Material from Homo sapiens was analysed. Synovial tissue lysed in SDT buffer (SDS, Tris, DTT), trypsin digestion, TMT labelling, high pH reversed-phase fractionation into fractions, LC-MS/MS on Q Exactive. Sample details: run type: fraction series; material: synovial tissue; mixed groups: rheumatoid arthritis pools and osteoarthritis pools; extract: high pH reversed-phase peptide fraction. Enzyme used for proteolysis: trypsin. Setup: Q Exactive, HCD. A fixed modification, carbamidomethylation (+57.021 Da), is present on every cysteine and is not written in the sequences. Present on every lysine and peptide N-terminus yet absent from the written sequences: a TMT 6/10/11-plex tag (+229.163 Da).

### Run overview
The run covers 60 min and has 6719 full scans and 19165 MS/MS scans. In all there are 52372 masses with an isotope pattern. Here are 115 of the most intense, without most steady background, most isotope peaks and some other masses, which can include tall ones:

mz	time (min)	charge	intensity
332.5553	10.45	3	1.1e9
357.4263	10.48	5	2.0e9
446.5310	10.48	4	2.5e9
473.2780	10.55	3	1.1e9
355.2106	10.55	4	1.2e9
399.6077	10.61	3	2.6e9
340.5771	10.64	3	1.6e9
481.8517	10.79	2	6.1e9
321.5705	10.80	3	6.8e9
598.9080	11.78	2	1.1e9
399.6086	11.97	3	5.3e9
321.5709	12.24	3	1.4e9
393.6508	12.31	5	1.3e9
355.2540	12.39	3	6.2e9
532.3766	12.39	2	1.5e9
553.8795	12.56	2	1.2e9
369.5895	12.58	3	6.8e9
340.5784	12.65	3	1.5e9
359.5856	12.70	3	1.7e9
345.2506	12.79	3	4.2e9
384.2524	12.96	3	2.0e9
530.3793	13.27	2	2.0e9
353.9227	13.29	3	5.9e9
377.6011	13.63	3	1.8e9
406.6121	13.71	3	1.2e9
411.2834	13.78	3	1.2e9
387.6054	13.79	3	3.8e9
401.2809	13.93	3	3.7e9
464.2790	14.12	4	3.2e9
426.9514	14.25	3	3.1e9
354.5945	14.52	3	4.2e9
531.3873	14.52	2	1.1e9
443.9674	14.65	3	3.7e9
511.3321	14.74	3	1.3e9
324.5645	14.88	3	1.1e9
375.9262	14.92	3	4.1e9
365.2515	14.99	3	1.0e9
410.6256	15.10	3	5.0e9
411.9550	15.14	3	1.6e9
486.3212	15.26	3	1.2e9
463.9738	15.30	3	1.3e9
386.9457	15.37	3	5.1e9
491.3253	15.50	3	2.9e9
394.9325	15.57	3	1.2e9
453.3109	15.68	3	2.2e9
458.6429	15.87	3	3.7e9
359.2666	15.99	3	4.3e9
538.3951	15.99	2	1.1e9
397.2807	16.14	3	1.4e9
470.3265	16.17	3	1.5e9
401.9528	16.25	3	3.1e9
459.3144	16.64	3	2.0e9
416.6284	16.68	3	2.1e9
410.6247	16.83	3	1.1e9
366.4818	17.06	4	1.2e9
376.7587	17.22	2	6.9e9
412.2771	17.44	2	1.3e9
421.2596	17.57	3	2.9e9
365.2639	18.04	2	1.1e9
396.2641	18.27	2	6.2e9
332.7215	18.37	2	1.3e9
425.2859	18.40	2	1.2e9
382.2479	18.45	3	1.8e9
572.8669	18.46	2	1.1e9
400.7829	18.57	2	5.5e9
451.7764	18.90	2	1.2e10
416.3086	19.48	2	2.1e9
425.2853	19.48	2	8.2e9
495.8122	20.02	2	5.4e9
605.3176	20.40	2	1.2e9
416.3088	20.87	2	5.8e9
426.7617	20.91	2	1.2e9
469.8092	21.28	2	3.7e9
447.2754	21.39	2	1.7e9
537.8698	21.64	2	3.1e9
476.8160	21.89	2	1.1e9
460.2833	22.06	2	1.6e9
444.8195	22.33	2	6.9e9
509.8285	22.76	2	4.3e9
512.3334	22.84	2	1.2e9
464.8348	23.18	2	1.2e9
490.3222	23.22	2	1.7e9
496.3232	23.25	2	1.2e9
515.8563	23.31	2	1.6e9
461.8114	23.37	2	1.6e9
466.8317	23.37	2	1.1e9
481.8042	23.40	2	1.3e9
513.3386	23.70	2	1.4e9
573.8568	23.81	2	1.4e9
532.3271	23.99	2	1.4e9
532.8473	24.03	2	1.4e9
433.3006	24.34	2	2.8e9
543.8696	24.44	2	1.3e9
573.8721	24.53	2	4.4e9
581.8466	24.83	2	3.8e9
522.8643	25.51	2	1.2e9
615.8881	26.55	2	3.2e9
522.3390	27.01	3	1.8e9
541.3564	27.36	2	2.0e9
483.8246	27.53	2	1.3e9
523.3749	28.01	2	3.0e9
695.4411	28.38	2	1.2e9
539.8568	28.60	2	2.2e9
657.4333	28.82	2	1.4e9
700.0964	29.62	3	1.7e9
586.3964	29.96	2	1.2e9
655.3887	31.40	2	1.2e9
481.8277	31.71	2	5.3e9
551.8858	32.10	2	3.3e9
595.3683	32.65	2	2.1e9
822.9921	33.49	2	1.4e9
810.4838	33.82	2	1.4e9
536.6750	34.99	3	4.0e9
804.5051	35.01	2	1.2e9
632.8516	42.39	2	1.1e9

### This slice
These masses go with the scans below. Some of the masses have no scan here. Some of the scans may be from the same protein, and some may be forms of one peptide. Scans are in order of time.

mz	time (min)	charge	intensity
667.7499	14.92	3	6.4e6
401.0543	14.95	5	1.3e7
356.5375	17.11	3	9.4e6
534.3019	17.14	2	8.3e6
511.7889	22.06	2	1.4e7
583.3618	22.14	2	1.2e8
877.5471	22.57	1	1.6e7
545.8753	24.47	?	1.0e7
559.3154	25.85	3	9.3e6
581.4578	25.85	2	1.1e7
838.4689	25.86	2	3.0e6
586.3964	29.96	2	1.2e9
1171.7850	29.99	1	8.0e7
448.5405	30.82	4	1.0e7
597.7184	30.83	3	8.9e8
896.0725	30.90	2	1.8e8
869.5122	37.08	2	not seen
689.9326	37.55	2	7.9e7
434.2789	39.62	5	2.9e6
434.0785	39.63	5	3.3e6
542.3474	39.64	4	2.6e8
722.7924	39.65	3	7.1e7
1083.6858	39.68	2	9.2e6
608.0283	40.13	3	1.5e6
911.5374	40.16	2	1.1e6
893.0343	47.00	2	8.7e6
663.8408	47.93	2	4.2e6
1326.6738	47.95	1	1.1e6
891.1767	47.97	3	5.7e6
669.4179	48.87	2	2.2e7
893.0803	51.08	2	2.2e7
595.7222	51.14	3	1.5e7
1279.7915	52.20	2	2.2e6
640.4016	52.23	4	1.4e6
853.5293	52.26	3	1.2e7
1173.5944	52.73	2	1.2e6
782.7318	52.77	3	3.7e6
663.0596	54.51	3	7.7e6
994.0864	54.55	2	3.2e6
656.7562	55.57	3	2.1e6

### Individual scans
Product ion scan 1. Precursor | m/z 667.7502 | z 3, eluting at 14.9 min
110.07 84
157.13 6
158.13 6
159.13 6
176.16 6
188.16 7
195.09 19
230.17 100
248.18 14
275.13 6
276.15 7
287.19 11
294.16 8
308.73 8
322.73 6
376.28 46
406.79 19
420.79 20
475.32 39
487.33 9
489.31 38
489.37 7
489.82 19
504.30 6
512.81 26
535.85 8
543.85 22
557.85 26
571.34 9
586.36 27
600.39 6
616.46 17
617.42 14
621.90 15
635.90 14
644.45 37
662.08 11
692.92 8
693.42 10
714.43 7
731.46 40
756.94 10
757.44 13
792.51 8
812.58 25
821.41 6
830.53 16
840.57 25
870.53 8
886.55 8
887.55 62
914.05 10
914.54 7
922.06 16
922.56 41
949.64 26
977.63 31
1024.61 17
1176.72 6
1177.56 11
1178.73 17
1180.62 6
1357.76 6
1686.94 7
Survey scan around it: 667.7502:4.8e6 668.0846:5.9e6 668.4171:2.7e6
Candidate peptides:
1) GKPVHHGVNQLK	0.99
Assigned peaks: 110.07 (H immonium); 195.09 (internal HG); 230.17 (tag ion); 275.13 (internal HH); 287.19 (b1+); 294.16 (internal HGV); 322.73 (b2++); 376.28 (y1+); 420.79 (b4++); 504.30 (y7-NH3++); 512.81 (y7++); 557.85 (b6++); 586.36 (b7++); 600.39 (y3-NH3+); 616.46 (a2+); 617.42 (y3+); 635.90 (b8++); 644.45 (b2+); 662.08 (parent-NH3+++); 692.92 (b9++); 693.42 (b9++ iso1); 714.43 (y4-NH3+); 731.46 (y4+); 756.94 (b10++); 757.44 (b10++ iso1); 812.58 (a4+); 830.53 (y5+); 840.57 (b4+); 870.53 (y6-NH3+); 887.55 (y6+); 949.64 (a5+); 977.63 (b5+); 1024.61 (y7+)

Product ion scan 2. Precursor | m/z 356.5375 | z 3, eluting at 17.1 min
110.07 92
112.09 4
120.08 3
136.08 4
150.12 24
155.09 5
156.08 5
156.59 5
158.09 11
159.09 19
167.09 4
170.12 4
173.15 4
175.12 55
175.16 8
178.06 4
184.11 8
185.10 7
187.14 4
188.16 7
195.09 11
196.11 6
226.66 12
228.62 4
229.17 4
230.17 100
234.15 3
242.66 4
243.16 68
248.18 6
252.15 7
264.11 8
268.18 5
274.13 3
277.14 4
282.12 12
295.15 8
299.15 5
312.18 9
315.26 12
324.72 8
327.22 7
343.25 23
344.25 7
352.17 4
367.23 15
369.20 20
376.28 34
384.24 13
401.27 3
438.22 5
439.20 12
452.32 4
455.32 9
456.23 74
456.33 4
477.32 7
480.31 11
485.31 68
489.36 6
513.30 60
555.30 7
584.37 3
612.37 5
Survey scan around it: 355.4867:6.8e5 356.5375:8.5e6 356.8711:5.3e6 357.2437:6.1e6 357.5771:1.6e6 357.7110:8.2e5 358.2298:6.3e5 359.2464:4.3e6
Candidate peptides:
1) PWVSGHR	0.99
Assigned peaks: 110.07 (H immonium); 112.09 (R-NH3 immonium); 156.59 (y2++); 158.09 (y1-NH3+); 159.09 (W immonium); 167.09 (internal GH-CO); 175.12 (y1+); 185.10 (y3++); 195.09 (internal GH); 228.62 (y4++); 230.17 (tag ion); 264.11 (internal SGH-H2O); 282.12 (internal SGH); 295.15 (y2-NH3+); 312.18 (y2+); 327.22 (b1+); 352.17 (y3-NH3+); 369.20 (y3+); 438.22 (y4-H2O+); 439.20 (y4-NH3+); 456.23 (y4+); 485.31 (a2+); 513.30 (b2+); 555.30 (y5+); 584.37 (a3+); 612.37 (b3+)

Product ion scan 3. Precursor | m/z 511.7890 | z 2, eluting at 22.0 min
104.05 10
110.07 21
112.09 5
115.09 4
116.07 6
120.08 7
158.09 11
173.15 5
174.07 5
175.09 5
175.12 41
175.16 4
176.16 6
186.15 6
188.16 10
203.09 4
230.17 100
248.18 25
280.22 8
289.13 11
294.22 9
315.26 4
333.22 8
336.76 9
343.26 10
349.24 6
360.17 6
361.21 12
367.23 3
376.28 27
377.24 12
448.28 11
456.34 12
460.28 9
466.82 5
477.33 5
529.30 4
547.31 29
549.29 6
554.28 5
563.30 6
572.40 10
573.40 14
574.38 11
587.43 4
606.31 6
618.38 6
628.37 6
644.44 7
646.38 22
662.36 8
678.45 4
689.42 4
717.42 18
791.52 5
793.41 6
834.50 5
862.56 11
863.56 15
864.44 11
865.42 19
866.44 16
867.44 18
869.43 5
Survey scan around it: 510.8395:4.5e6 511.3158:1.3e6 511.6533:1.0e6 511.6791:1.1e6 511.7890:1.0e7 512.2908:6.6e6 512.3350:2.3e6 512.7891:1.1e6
Candidate peptides:
1) MVSVAMR	0.99
Assigned peaks: 104.05 (M immonium); 112.09 (R-NH3 immonium); 158.09 (y1-NH3+); 175.12 (y1+); 230.17 (tag ion); 289.13 (y2-NH3+); 333.22 (a1+); 360.17 (y3-NH3+); 361.21 (b1+); 460.28 (b2+); 529.30 (b3-H2O+); 547.31 (b3+); 563.30 (y5+); 618.38 (a4+); 628.37 (b4-H2O+); 646.38 (b4+); 662.36 (y6+); 689.42 (a5+); 717.42 (b5+)

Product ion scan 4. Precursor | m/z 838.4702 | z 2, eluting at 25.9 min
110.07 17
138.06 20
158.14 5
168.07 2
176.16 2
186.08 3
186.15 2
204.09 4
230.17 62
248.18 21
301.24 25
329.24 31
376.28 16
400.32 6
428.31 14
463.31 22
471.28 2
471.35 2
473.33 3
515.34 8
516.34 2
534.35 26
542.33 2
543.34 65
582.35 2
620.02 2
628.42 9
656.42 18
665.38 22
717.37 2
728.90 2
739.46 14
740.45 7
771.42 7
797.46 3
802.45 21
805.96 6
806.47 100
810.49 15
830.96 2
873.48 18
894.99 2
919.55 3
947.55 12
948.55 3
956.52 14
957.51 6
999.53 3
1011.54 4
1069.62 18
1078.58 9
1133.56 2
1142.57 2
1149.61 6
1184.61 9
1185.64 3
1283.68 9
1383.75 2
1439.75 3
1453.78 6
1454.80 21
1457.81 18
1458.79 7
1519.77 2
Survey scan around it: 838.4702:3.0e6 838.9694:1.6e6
Candidate peptides:
1) VVDLM(+15.99)AHMASK	0.99
Assigned peaks: 110.07 (H immonium); 230.17 (tag ion); 301.24 (a1+); 329.24 (b1+); 376.28 (y1+); 400.32 (a2+); 428.31 (b2+); 463.31 (y2+); 515.34 (a3+); 516.34 (y3-H2O+); 534.35 (y3+); 543.34 (b3+); 628.42 (a4+); 656.42 (b4+); 665.38 (y4+); 739.46 (b5-CH4SO+); 802.45 (y5+); 806.47 (parent-CH4SO++); 810.49 (b6-CH4SO+); 873.48 (y6+); 947.55 (b7-CH4SO+); 956.52 (y7-CH4SO+); 1011.54 (b7+)

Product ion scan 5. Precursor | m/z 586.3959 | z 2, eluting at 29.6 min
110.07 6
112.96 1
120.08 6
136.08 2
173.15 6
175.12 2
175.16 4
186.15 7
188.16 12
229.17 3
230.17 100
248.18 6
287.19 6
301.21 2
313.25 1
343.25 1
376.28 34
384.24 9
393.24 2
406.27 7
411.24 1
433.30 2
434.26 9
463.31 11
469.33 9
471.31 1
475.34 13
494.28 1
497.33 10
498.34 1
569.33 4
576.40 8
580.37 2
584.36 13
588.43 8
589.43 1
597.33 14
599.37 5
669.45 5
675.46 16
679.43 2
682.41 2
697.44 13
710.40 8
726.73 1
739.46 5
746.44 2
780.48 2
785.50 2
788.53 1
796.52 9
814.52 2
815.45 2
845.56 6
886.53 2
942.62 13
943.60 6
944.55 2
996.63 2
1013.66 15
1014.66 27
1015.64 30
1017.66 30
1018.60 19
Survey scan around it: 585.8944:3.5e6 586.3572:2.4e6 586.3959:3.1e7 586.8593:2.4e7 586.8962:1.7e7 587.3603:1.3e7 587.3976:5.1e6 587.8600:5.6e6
Candidate peptides:
1) PGLSLVK	0.99
Assigned peaks: 230.17 (tag ion); 376.28 (y1+); 384.24 (b2+); 469.33 (a3+); 475.34 (y2+); 497.33 (b3+); 584.36 (b4+); 588.43 (y3+); 669.45 (a5+); 675.46 (y4+); 679.43 (b5-H2O+); 697.44 (b5+); 796.52 (b6+); 845.56 (y6+)

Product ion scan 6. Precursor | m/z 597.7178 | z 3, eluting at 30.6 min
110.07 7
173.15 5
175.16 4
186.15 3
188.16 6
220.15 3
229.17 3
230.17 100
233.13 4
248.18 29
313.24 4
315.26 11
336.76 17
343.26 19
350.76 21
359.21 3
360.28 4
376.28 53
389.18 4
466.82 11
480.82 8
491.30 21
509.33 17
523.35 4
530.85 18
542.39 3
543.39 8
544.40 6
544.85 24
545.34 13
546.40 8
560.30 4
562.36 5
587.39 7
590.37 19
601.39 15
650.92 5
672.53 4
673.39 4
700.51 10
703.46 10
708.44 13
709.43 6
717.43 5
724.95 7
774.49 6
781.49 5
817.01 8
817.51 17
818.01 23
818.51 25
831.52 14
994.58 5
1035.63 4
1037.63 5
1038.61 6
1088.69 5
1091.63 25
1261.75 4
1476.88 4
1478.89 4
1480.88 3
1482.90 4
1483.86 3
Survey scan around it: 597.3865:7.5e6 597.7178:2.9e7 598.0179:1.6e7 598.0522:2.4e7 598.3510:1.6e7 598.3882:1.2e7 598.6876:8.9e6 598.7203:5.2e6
Candidate peptides:
1) LKPYGALVDK	0.99
Assigned peaks: 230.17 (tag ion); 315.26 (a1+); 343.26 (b1+); 350.76 (b2++); 376.28 (y1+); 389.18 (internal PYGA); 480.82 (b4++); 491.30 (y2+); 509.33 (b5++); 544.85 (b6++); 590.37 (y3+); 601.39 (b7++); 650.92 (b8++); 700.51 (b2+); 703.46 (y4+); 708.44 (b9++); 724.95 (y9++); 774.49 (y5+); 831.52 (y6+); 994.58 (y7+); 1088.69 (b6+); 1091.63 (y8+)

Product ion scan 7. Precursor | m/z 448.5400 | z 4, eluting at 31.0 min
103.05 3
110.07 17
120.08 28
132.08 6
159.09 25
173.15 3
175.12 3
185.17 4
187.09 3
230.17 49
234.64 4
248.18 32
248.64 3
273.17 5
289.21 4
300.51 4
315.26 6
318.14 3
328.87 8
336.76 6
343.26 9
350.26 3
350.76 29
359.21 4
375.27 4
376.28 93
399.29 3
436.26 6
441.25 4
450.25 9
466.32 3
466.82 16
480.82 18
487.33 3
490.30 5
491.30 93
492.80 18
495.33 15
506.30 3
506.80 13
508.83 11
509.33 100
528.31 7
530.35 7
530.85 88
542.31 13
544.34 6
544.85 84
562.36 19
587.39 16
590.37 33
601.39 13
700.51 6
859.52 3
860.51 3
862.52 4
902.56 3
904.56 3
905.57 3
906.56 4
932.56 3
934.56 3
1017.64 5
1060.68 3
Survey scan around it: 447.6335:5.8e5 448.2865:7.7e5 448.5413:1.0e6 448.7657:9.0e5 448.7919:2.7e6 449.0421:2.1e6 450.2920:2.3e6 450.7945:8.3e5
Same neutral mass as scan 6, in a different charge state and at about the same time. Shared peaks include scan 6's b2++, b4++, b5++, b6++, b7++, y1+, y2+ and y3+.
Candidate peptides:
1) LKPYGALVDK	0.99
Assigned peaks: 230.17 (tag ion); 315.26 (a1+); 318.14 (internal PYG); 343.26 (b1+); 350.76 (b2++); 376.28 (y1+); 399.29 (b3++); 480.82 (b4++); 491.30 (y2+); 509.33 (b5++); 544.85 (b6++); 590.37 (y3+); 601.39 (b7++); 700.51 (b2+); 1017.64 (b5+)

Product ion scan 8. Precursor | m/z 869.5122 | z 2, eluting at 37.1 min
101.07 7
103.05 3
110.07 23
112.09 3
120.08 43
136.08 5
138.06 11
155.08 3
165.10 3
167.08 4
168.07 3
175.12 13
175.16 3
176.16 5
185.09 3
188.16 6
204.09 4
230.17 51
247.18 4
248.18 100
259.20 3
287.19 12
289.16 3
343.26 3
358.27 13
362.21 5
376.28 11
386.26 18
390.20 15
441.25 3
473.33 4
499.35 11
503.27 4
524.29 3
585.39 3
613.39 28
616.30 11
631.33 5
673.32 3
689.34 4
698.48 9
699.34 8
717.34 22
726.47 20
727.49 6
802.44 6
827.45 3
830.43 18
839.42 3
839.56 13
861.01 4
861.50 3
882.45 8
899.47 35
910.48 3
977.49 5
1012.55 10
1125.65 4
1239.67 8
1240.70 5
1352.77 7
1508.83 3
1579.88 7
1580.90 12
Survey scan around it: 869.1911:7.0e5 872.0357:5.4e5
Candidate peptides:
1) GVINIIPGSGGIAGQR	0.90
Assigned peaks: 101.07 (Q immonium); 112.09 (R-NH3 immonium); 175.12 (y1+); 230.17 (tag ion); 259.20 (a1+); 287.19 (b1+); 358.27 (a2+); 386.26 (b2+); 499.35 (b3+); 585.39 (a4+); 613.39 (b4+); 698.48 (a5+); 726.47 (b5+); 839.56 (b6+); 861.01 (parent-NH3++); 882.45 (y10-NH3+); 899.47 (y10+); 1012.55 (y11+); 1125.65 (y12+); 1239.67 (y13+); 1352.77 (y14+)

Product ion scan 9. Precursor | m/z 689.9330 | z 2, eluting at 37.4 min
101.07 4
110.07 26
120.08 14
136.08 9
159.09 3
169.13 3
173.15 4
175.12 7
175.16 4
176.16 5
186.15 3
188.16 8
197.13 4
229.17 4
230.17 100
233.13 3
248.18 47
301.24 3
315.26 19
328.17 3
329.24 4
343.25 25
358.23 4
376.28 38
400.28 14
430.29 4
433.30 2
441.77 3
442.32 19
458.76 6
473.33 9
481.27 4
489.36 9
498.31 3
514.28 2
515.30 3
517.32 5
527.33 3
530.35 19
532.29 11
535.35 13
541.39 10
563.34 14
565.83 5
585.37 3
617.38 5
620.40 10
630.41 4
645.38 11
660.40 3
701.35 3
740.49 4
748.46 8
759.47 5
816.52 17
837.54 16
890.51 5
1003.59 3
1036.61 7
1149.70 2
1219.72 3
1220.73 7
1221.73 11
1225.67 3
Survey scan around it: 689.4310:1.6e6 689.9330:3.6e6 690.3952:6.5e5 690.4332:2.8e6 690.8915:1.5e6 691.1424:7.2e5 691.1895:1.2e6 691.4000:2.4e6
Candidate peptides:
1) IGYPVMIK	0.99
Assigned peaks: 136.08 (Y immonium); 230.17 (tag ion); 315.26 (a1+); 328.17 (internal PVM); 343.25 (b1+); 376.28 (y1+); 400.28 (b2+); 489.36 (y2+); 535.35 (a3+); 563.34 (b3+); 620.40 (y3+); 660.40 (b4+); 759.47 (b5+); 816.52 (y5+); 890.51 (b6+); 1003.59 (b7+); 1036.61 (y7+)

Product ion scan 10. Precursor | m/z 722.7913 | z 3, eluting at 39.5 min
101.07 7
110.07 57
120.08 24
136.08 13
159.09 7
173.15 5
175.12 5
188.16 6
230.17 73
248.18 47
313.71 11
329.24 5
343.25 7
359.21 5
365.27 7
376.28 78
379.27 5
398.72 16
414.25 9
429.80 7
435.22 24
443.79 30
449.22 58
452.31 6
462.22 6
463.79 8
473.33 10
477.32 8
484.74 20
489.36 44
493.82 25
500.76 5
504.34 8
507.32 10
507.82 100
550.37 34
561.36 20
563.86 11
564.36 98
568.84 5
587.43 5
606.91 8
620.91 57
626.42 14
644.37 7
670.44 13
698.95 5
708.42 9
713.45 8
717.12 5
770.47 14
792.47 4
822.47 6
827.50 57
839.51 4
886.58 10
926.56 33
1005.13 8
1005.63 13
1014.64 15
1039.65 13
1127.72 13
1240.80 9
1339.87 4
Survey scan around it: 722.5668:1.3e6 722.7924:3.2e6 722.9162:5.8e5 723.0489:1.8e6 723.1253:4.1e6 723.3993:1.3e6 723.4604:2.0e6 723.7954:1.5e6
Candidate peptides:
1) KGLEQLLVGGSHLK	0.99
Assigned peaks: 101.07 (Q immonium); 110.07 (H immonium); 230.17 (tag ion); 313.71 (y3++); 376.28 (y1+); 379.27 (b3++); 414.25 (y6++); 443.79 (b4++); 463.79 (y7++); 489.36 (y2+); 507.82 (b5++); 564.36 (b6++); 587.43 (b1+); 620.91 (b7++); 626.42 (y3+); 670.44 (b8++); 698.95 (b9++); 713.45 (y4+); 717.12 (parent-NH3+++); 770.47 (y5+); 827.50 (y6+); 839.51 (b12++); 886.58 (b4+); 926.56 (y7+); 1014.64 (b5+); 1039.65 (y8+); 1127.72 (b6+); 1240.80 (b7+); 1339.87 (b8+)

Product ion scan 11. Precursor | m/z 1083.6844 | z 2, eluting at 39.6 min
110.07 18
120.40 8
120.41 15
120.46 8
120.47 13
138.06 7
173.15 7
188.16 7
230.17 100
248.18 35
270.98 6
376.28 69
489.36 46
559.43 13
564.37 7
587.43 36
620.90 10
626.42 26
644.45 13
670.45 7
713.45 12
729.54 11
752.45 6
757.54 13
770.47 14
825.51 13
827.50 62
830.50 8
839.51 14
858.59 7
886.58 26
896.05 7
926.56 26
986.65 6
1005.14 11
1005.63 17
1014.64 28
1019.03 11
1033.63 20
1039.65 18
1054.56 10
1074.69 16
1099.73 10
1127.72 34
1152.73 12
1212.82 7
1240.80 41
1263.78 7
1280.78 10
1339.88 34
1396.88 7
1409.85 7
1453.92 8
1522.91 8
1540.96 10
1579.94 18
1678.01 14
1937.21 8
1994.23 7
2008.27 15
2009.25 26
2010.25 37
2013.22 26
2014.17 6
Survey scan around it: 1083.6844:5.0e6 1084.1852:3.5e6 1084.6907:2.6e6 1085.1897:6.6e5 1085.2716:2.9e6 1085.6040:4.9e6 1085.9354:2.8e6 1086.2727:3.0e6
The same neutral mass as scan 10, at another charge and at about the same time. Recurring here: that scan's y1+, y2+, y3+, y4+, y5+, y6+, y7+ and y8+.
Candidate peptides:
1) KGLEQLLVGGSHLK	0.99
Assigned peaks: 110.07 (H immonium); 230.17 (tag ion); 376.28 (y1+); 489.36 (y2+); 559.43 (a1+); 587.43 (b1+); 620.90 (b7++); 626.42 (y3+); 644.45 (b2+); 670.45 (b8++); 713.45 (y4+); 729.54 (a3+); 752.45 (y5-H2O+); 757.54 (b3+); 770.47 (y5+); 827.50 (y6+); 830.50 (b12-H2O++); 839.51 (b12++); 858.59 (a4+); 886.58 (b4+); 896.05 (b13++); 926.56 (y7+); 986.65 (a5+); 1014.64 (b5+); 1039.65 (y8+); 1074.69 (parent-H2O++); 1099.73 (a6+); 1127.72 (b6+); 1152.73 (y9+); 1212.82 (a7+); 1240.80 (b7+); 1263.78 (y10-NH3+); 1280.78 (y10+); 1339.88 (b8+); 1396.88 (b9+); 1409.85 (y11+); 1453.92 (b10+); 1522.91 (y12+); 1540.96 (b11+); 1579.94 (y13+); 1678.01 (b12+)

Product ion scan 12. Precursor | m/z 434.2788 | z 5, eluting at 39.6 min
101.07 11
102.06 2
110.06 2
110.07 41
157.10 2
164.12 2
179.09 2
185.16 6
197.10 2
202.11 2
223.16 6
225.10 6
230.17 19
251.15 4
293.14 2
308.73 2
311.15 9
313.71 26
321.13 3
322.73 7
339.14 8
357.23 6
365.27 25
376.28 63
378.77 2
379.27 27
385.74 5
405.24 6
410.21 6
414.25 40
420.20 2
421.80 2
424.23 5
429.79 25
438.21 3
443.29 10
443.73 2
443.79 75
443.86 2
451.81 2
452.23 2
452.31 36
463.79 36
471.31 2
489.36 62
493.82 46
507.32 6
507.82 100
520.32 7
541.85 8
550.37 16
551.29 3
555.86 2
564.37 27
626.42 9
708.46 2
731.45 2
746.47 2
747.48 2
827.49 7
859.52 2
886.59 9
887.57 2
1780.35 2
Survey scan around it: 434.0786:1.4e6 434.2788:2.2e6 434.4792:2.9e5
Candidate peptides:
1) KGLEQLLVGGSHLK via the M+1 peak	0.99
Assigned peaks: 101.07 (Q immonium); 102.06 (E immonium); 110.07 (H immonium); 157.10 (internal VG); 197.10 (internal SH-CO); 223.16 (internal HL-CO); 225.10 (internal SH); 230.17 (tag ion); 251.15 (internal HL); 313.71 (y3++); 322.73 (b2++); 339.14 (internal GGSH); 357.23 (y4++); 376.28 (y1+); 379.27 (b3++); 385.74 (y5++); 405.24 (y6-H2O++); 414.25 (y6++); 443.79 (b4++); 463.79 (y7++); 489.36 (y2+); 507.82 (b5++); 520.32 (y8++); 564.37 (b6++); 626.42 (y3+); 827.49 (y6+)

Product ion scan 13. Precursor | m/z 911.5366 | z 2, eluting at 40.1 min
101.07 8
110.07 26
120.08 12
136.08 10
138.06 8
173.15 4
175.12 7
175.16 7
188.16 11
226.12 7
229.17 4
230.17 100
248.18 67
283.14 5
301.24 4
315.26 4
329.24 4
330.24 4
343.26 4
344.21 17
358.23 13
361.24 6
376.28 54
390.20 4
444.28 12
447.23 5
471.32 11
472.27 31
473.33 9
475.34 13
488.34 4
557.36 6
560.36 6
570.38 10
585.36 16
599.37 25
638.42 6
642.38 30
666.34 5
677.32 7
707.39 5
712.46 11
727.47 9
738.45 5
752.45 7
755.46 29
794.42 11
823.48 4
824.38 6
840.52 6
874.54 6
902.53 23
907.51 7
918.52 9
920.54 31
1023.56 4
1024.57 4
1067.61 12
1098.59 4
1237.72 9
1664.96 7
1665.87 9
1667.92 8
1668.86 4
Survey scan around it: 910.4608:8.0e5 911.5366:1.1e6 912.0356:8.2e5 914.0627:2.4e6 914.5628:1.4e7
Candidate peptides:
1) NQIGIFPANYVK	0.99
Assigned peaks: 101.07 (Q immonium); 120.08 (F immonium); 136.08 (Y immonium); 230.17 (tag ion); 283.14 (internal PAN); 344.21 (b1+); 376.28 (y1+); 444.28 (a2+); 472.27 (b2+); 475.34 (y2+); 557.36 (a3+); 585.36 (b3+); 642.38 (b4+); 752.45 (y4+); 755.46 (b5+); 823.48 (y5+); 874.54 (a6+); 902.53 (b6+); 920.54 (y6+); 1067.61 (y7+); 1237.72 (y9+)

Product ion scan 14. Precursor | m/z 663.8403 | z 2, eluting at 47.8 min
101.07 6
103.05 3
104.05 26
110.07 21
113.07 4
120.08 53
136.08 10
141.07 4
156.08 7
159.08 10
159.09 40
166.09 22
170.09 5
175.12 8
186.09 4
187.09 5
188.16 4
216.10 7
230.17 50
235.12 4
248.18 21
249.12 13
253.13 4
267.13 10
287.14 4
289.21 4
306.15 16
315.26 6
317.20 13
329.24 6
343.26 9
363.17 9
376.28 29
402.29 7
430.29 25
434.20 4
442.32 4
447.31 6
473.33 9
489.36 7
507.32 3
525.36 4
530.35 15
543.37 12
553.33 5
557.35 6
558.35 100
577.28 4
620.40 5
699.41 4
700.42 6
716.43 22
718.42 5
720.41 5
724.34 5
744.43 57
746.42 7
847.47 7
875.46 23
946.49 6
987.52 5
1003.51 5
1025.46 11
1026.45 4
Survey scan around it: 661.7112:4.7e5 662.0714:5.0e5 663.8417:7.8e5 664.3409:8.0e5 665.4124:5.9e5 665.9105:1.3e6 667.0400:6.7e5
Candidate peptides:
1) SLQWMAGGTF	0.99
Assigned peaks: 101.07 (Q immonium); 104.05 (M immonium); 120.08 (F immonium); 141.07 (internal GT-H2O); 159.08 (internal GT); 159.09 (W immonium); 166.09 (y1+); 186.09 (internal AGG); 216.10 (internal GGT); 230.17 (tag ion); 249.12 (y2-H2O+); 267.13 (y2+); 287.14 (internal AGGT); 289.21 (a1+); 306.15 (y3-H2O+); 317.20 (b1+); 363.17 (y4-H2O+); 402.29 (a2+); 430.29 (b2+); 434.20 (y5-H2O+); 530.35 (a3+); 558.35 (b3+); 716.43 (a4+); 744.43 (b4+); 847.47 (a5+); 875.46 (b5+)

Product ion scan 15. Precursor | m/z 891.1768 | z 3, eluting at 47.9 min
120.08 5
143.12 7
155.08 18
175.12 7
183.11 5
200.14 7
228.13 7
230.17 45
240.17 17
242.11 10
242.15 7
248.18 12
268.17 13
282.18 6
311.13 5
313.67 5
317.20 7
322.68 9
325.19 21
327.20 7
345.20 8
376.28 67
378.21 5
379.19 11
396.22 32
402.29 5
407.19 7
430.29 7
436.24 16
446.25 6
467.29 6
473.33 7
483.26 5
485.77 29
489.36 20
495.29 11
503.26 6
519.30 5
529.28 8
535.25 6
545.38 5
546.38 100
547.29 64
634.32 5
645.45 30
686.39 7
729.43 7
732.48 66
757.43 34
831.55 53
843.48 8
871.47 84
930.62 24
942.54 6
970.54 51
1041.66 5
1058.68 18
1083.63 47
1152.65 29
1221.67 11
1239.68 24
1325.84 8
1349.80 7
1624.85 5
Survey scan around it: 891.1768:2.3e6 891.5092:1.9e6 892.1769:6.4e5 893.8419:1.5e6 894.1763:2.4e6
Candidate peptides:
1) DTTPLNVLCSP(+15.99)GIQVVSVGIK	0.65
2) another sequence or form	0.35
Assigned peaks: 200.14 (internal LN-CO); 228.13 (internal LN); 230.17 (tag ion); 242.15 (internal IQ); 317.20 (a1+); 325.19 (internal PLN); 327.20 (internal LNV); 345.20 (b1+); 376.28 (y1+); 446.25 (b2+); 489.36 (y2+); 519.30 (a3+); 529.28 (b3-H2O+); 546.38 (y3+); 547.29 (b3+); 645.45 (y4+); 729.43 (a5+); 732.48 (y5+); 757.43 (b5+); 831.55 (y6+); 843.48 (a6+); 871.47 (b6+); 930.62 (y7+); 942.54 (a7+); 970.54 (b7+); 1041.66 (y8-NH3+); 1058.68 (y8+); 1083.63 (b8+)

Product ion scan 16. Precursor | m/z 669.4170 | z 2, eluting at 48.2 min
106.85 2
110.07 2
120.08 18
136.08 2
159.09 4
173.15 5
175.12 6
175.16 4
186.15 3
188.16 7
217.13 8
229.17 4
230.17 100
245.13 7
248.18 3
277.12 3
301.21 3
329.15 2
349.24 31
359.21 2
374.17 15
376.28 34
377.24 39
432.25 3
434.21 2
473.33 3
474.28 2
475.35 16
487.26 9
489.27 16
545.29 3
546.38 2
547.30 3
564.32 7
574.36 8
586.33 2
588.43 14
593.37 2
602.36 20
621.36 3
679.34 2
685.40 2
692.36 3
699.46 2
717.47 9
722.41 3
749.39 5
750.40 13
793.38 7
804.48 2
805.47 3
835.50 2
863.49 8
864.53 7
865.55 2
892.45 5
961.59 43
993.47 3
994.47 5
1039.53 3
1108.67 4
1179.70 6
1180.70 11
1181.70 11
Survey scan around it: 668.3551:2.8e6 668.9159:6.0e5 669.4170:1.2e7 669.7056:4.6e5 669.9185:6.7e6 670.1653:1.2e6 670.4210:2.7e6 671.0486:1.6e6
Candidate peptides:
1) FPFELVK	0.80
2) FPFEIVK	0.15
Assigned peaks, assuming the first: 120.08 (F immonium); 217.13 (internal PF-CO); 230.17 (tag ion); 245.13 (internal PF); 277.12 (internal FE); 349.24 (a1+); 374.17 (internal PFE); 376.28 (y1+); 377.24 (b1+); 475.35 (y2+); 487.26 (internal PFEL); 489.27 (internal FELV); 586.33 (internal PFELV); 588.43 (y3+); 621.36 (b3+); 699.46 (y4-H2O+); 717.47 (y4+); 722.41 (a4+); 750.40 (b4+); 835.50 (a5+); 863.49 (b5+); 864.53 (y5+); 961.59 (y6+)

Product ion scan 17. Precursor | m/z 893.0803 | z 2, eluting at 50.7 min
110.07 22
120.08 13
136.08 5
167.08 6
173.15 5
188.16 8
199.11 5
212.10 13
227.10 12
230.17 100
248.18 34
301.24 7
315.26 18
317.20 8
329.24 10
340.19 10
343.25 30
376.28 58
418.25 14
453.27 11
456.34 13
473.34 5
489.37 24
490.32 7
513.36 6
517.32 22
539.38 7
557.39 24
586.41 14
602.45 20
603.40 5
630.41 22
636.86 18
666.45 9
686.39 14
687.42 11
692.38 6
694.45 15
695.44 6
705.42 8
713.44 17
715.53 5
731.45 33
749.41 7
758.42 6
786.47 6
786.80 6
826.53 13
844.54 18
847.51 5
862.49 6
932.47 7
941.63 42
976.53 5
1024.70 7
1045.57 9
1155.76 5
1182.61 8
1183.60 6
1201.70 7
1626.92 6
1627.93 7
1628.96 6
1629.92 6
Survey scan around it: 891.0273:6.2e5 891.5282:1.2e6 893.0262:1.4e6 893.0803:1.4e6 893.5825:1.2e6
Candidate peptides:
1) STVLTIPEIIIK	0.99
Assigned peaks: 230.17 (tag ion); 317.20 (b1+); 340.19 (internal IPE); 376.28 (y1+); 418.25 (b2+); 453.27 (internal IPEI); 489.37 (y2+); 517.32 (b3+); 602.45 (y3+); 630.41 (b4+); 713.44 (b5-H2O+); 715.53 (y4+); 731.45 (b5+); 826.53 (b6-H2O+); 844.54 (b6+); 941.63 (y6+); 1155.76 (y8+)

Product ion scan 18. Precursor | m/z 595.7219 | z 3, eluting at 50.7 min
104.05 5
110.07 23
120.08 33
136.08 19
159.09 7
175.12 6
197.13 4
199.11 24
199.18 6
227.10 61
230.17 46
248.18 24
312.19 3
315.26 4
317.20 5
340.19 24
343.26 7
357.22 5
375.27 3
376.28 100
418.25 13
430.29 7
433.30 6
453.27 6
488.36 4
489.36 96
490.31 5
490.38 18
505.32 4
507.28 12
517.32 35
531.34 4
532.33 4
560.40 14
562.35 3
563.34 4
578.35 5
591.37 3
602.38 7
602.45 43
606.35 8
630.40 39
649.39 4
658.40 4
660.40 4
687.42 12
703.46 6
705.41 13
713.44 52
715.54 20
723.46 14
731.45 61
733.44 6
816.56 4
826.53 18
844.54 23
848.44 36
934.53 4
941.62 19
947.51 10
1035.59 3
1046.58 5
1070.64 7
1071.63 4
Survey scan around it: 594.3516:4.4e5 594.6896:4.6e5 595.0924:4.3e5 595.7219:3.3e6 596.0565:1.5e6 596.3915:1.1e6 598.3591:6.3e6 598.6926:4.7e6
Same neutral mass as scan 17, in a different charge state and at about the same time. The peaks in common include scan 17's b4+, b5+, b6+, y1+, y2+, y3+, y4+ and y6+.
Candidate peptides:
1) STVLTIPEIIIK	0.99
Assigned peaks: 199.11 (internal PE-CO); 227.10 (internal PE); 230.17 (tag ion); 312.19 (internal TIP); 317.20 (b1+); 340.19 (internal IPE); 376.28 (y1+); 418.25 (b2+); 453.27 (internal IPEI); 489.36 (y2+); 517.32 (b3+); 602.45 (y3+); 630.40 (b4+); 713.44 (b5-H2O+); 715.54 (y4+); 731.45 (b5+); 826.53 (b6-H2O+); 844.54 (b6+); 941.62 (y6+); 1070.64 (b8+)

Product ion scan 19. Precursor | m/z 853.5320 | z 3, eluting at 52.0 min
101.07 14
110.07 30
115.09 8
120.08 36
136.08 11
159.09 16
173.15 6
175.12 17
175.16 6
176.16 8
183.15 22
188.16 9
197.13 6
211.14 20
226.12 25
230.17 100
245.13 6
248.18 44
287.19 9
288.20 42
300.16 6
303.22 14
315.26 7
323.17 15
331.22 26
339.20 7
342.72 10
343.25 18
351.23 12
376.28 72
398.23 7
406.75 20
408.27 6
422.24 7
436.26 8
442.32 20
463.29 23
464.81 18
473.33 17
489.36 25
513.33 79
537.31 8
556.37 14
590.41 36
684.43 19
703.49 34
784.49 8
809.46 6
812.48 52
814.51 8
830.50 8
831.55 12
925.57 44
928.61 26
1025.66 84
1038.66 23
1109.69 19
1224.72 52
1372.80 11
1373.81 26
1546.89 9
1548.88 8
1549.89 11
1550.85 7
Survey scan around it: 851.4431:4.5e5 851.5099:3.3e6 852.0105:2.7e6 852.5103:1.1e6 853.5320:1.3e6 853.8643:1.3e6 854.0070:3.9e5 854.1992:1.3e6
Candidate peptides:
1) LVNQQLLADPLVPPQLTIK	0.99
Assigned peaks: 101.07 (Q immonium); 183.15 (internal PL-CO); 197.13 (internal VP); 211.14 (internal PL); 226.12 (internal PQ); 230.17 (tag ion); 287.19 (y3-NH3++); 300.16 (internal LAD); 315.26 (a1+); 323.17 (internal PPQ); 339.20 (internal PQL); 343.25 (b1+); 376.28 (y1+); 422.24 (internal VPPQ); 436.26 (internal PPQL); 442.32 (b2+); 464.81 (y6++); 489.36 (y2+); 513.33 (y7++); 537.31 (internal PPQLT); 556.37 (b3+); 590.41 (y3+); 684.43 (b4+); 703.49 (y4+); 784.49 (a5+); 812.48 (b5+); 831.55 (y5+); 925.57 (b6+); 928.61 (y6+); 1025.66 (y7+); 1038.66 (b7+); 1109.69 (b8+); 1224.72 (b9+)

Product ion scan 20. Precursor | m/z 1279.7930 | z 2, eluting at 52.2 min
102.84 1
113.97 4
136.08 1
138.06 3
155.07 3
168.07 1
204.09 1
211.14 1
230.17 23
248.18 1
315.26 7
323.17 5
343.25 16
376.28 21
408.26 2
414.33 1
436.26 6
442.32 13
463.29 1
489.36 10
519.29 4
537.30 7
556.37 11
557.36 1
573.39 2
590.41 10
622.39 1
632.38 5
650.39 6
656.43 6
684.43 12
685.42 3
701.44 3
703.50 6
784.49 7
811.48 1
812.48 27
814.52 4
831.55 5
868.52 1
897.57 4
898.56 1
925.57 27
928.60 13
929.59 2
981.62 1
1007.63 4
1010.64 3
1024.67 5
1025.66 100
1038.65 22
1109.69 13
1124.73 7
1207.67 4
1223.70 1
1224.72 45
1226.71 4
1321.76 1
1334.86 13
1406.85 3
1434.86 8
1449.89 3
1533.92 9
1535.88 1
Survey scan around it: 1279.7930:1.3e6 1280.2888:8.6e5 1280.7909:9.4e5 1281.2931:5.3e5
The same neutral mass as scan 19, in a different charge state and at about the same time. The peaks in common include scan 19's b9+, y1+, y2+, y3+, y4+, y5+, y6+ and y7+.
Candidate peptides:
1) LVNQQLLADPLVPPQLTIK	0.99
Assigned peaks: 211.14 (internal PL); 230.17 (tag ion); 315.26 (a1+); 323.17 (internal PPQ); 343.25 (b1+); 376.28 (y1+); 414.33 (a2+); 436.26 (internal PPQL); 442.32 (b2+); 489.36 (y2+); 537.30 (internal PPQLT); 556.37 (b3+); 590.41 (y3+); 632.38 (internal PLVPPQ); 650.39 (internal PPQLTI); 656.43 (a4+); 684.43 (b4+); 703.50 (y4+); 784.49 (a5+); 812.48 (b5+); 831.55 (y5+); 897.57 (a6+); 925.57 (b6+); 928.60 (y6+); 1025.66 (y7+); 1038.65 (b7+); 1109.69 (b8+); 1124.73 (y8+); 1224.72 (b9+); 1334.86 (y10+); 1434.86 (b11+); 1449.89 (y11+); 1533.92 (b12+)

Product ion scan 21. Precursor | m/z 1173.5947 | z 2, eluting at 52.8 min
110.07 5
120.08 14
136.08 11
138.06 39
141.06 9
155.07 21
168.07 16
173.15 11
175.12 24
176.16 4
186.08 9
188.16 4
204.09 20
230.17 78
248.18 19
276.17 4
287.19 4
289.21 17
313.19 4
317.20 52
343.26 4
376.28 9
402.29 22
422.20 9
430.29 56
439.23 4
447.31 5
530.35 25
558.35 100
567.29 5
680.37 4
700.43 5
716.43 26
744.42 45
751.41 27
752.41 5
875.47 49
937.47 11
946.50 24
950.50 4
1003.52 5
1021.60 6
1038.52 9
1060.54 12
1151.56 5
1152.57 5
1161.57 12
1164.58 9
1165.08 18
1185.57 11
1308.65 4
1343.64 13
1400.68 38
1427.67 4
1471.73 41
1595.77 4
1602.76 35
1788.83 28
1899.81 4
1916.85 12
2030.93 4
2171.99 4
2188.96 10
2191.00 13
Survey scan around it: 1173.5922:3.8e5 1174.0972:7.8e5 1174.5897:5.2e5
Compared with scan 14, the neutral mass is about 1019.51 Da heavier. Shared peaks include that scan's b1+, b2+, b3+, b4+ and b5+. Moved by the same mass: that scan's y1+ to 1185.57 (y10+ here).
Candidate peptides:
1) SLQWMAGGTFTGEALQYTR	0.99
Assigned peaks: 120.08 (F immonium); 136.08 (Y immonium); 175.12 (y1+); 230.17 (tag ion); 276.17 (y2+); 289.21 (a1+); 313.19 (internal ALQ); 317.20 (b1+); 402.29 (a2+); 422.20 (y3-NH3+); 430.29 (b2+); 439.23 (y3+); 530.35 (a3+); 558.35 (b3+); 567.29 (y4+); 680.37 (y5+); 716.43 (a4+); 744.42 (b4+); 751.41 (y6+); 875.47 (b5+); 937.47 (y8+); 946.50 (b6+); 1003.52 (b7+); 1038.52 (y9+); 1060.54 (b8+); 1161.57 (b9+); 1164.58 (parent-H2O++); 1165.08 (parent-NH3++); 1185.57 (y10+); 1308.65 (b10+); 1343.64 (y12+); 1400.68 (y13+); 1471.73 (y14+); 1595.77 (b13+); 1602.76 (y15+); 1788.83 (y16+)

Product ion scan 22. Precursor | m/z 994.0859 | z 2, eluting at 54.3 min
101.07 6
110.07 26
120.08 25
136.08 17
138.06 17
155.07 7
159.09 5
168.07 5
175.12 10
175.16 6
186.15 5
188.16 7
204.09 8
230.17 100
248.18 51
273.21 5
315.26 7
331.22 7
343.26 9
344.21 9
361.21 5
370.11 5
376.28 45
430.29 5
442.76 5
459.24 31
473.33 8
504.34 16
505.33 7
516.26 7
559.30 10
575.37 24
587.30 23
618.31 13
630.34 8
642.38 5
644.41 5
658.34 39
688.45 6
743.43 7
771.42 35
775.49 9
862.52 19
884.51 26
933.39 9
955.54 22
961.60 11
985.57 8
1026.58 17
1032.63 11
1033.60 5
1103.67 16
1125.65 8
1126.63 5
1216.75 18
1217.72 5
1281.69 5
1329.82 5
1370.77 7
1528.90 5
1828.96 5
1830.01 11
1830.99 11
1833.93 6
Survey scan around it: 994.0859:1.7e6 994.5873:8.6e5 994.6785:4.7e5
Candidate peptides:
1) NDGAAILAAVSSIAQK	0.99
Assigned peaks: 101.07 (Q immonium); 230.17 (tag ion); 344.21 (b1+); 376.28 (y1+); 459.24 (b2+); 504.34 (y2+); 516.26 (b3+); 559.30 (a4+); 575.37 (y3+); 587.30 (b4+); 630.34 (a5+); 658.34 (b5+); 688.45 (y4+); 743.43 (a6+); 771.42 (b6+); 775.49 (y5+); 862.52 (y6+); 884.51 (b7+); 955.54 (b8+); 961.60 (y7+); 985.57 (parent-NH3++); 1026.58 (b9+); 1032.63 (y8+); 1103.67 (y9+); 1125.65 (b10+); 1216.75 (y10+)

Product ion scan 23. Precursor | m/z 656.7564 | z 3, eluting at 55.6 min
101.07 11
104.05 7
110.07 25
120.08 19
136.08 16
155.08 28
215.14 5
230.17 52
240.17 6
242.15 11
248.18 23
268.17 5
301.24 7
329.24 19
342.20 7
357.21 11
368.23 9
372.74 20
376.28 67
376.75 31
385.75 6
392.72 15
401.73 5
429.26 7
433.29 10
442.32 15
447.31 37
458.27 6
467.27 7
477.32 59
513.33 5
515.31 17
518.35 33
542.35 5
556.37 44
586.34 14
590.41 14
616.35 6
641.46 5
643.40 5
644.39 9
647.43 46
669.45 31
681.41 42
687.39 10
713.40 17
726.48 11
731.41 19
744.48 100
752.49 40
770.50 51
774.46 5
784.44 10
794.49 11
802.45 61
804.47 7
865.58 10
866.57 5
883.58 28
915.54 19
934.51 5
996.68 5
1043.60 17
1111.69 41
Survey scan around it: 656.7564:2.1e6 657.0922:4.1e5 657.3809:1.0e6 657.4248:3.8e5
Candidate peptides:
1) VLNLTLIDLPGITK	0.99
Assigned peaks: 155.08 (internal PG); 215.14 (internal LT); 230.17 (tag ion); 268.17 (internal LPG); 301.24 (a1+); 329.24 (b1+); 342.20 (internal LID); 372.74 (y5++); 376.28 (y1+); 442.32 (b2+); 477.32 (y2+); 556.37 (b3+); 590.41 (y3+); 647.43 (y4+); 669.45 (b4+); 726.48 (y5-H2O+); 744.48 (y5+); 752.49 (b5-H2O+); 770.50 (b5+); 865.58 (b6-H2O+); 883.58 (b6+); 1111.69 (b8+)

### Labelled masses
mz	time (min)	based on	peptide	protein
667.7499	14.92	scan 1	GKPVHHGVNQLK	RPL15
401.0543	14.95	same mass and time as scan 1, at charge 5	GKPVHHGVNQLK	RPL15
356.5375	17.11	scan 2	PWVSGHR	F13A1
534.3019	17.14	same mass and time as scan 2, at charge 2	PWVSGHR	F13A1
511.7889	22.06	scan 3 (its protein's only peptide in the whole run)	MVSVAMR	FPR3 (rests on one peptide)
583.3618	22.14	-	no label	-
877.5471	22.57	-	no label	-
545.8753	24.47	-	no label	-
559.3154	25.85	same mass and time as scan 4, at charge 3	VVDLM(+15.99)AHMASK	GAPDH
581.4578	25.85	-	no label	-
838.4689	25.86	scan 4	VVDLM(+15.99)AHMASK	GAPDH
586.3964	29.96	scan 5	PGLSLVK	COL6A1
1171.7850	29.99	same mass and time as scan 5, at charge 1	PGLSLVK	COL6A1
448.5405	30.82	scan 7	LKPYGALVDK	COL6A1
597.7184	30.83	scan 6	LKPYGALVDK	COL6A1
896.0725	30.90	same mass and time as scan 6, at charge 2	LKPYGALVDK	COL6A1
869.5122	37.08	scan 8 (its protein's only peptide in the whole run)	GVINIIPGSGGIAGQR	ALDH1L2 (rests on one peptide)
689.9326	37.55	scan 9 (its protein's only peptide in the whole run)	IGYPVMIK	MCCC1 (or a close relative) (rests on one peptide)
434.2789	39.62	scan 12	KGLEQLLVGGSHLK via the M+1 peak	COL6A1
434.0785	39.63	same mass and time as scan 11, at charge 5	KGLEQLLVGGSHLK	COL6A1
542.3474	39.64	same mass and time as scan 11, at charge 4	KGLEQLLVGGSHLK	COL6A1
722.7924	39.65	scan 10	KGLEQLLVGGSHLK	COL6A1
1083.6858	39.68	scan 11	KGLEQLLVGGSHLK	COL6A1
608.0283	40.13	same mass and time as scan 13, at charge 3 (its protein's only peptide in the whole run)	NQIGIFPANYVK	SH3D19 (rests on one peptide)
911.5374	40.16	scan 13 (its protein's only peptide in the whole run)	NQIGIFPANYVK	SH3D19 (rests on one peptide)
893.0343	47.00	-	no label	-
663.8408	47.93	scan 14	SLQWMAGGTF	COL6A1
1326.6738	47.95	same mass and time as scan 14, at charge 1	SLQWMAGGTF	COL6A1
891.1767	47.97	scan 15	DTTPLNVLCSP(+15.99)GIQVVSVGIK (uncertain)	COL6A1, if the peptide is right
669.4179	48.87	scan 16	FPFELVK (I or L uncertain)	DNM2 (or a close relative)
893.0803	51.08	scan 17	STVLTIPEIIIK	F13A1
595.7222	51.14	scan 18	STVLTIPEIIIK	F13A1
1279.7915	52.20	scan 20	LVNQQLLADPLVPPQLTIK	NDUFS1
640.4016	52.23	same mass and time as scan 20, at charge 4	LVNQQLLADPLVPPQLTIK	NDUFS1
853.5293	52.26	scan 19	LVNQQLLADPLVPPQLTIK	NDUFS1
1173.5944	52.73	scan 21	SLQWMAGGTFTGEALQYTR	COL6A1
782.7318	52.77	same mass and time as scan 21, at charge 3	SLQWMAGGTFTGEALQYTR	COL6A1
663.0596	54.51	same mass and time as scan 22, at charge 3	NDGAAILAAVSSIAQK	NDUFS1
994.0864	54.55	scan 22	NDGAAILAAVSSIAQK	NDUFS1
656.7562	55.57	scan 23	VLNLTLIDLPGITK	DNM2 (or a close relative)

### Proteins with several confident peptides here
- Scans 2, 17 and 18: 2 peptides of Coagulation factor XIII A chain (F13A1, P00488). These scans cover residues 625-636 and 698-704 of its 732 residues.
- Scans 5, 6, 7, 10, 11, 12, 14 and 21: 5 peptides of Collagen alpha-1(VI) chain (COL6A1, P12109). These scans cover residues 52-61, 135-148, 693-711 and 784-790 of its 1028 residues. Scan 15 may belong here too.
- Scans 16 and 23: 2 peptides of Dynamin-2 (DNM2, P50570). These scans cover residues 129-142 and 370-376 of its 870 residues. Each could also come from a close relative.
- Scans 19, 20 and 22: 2 peptides of NADH-ubiquinone oxidoreductase 75 kDa subunit, mitochondrial (NDUFS1, P28331). These scans cover residues 484-499 and 674-692 of its 727 residues.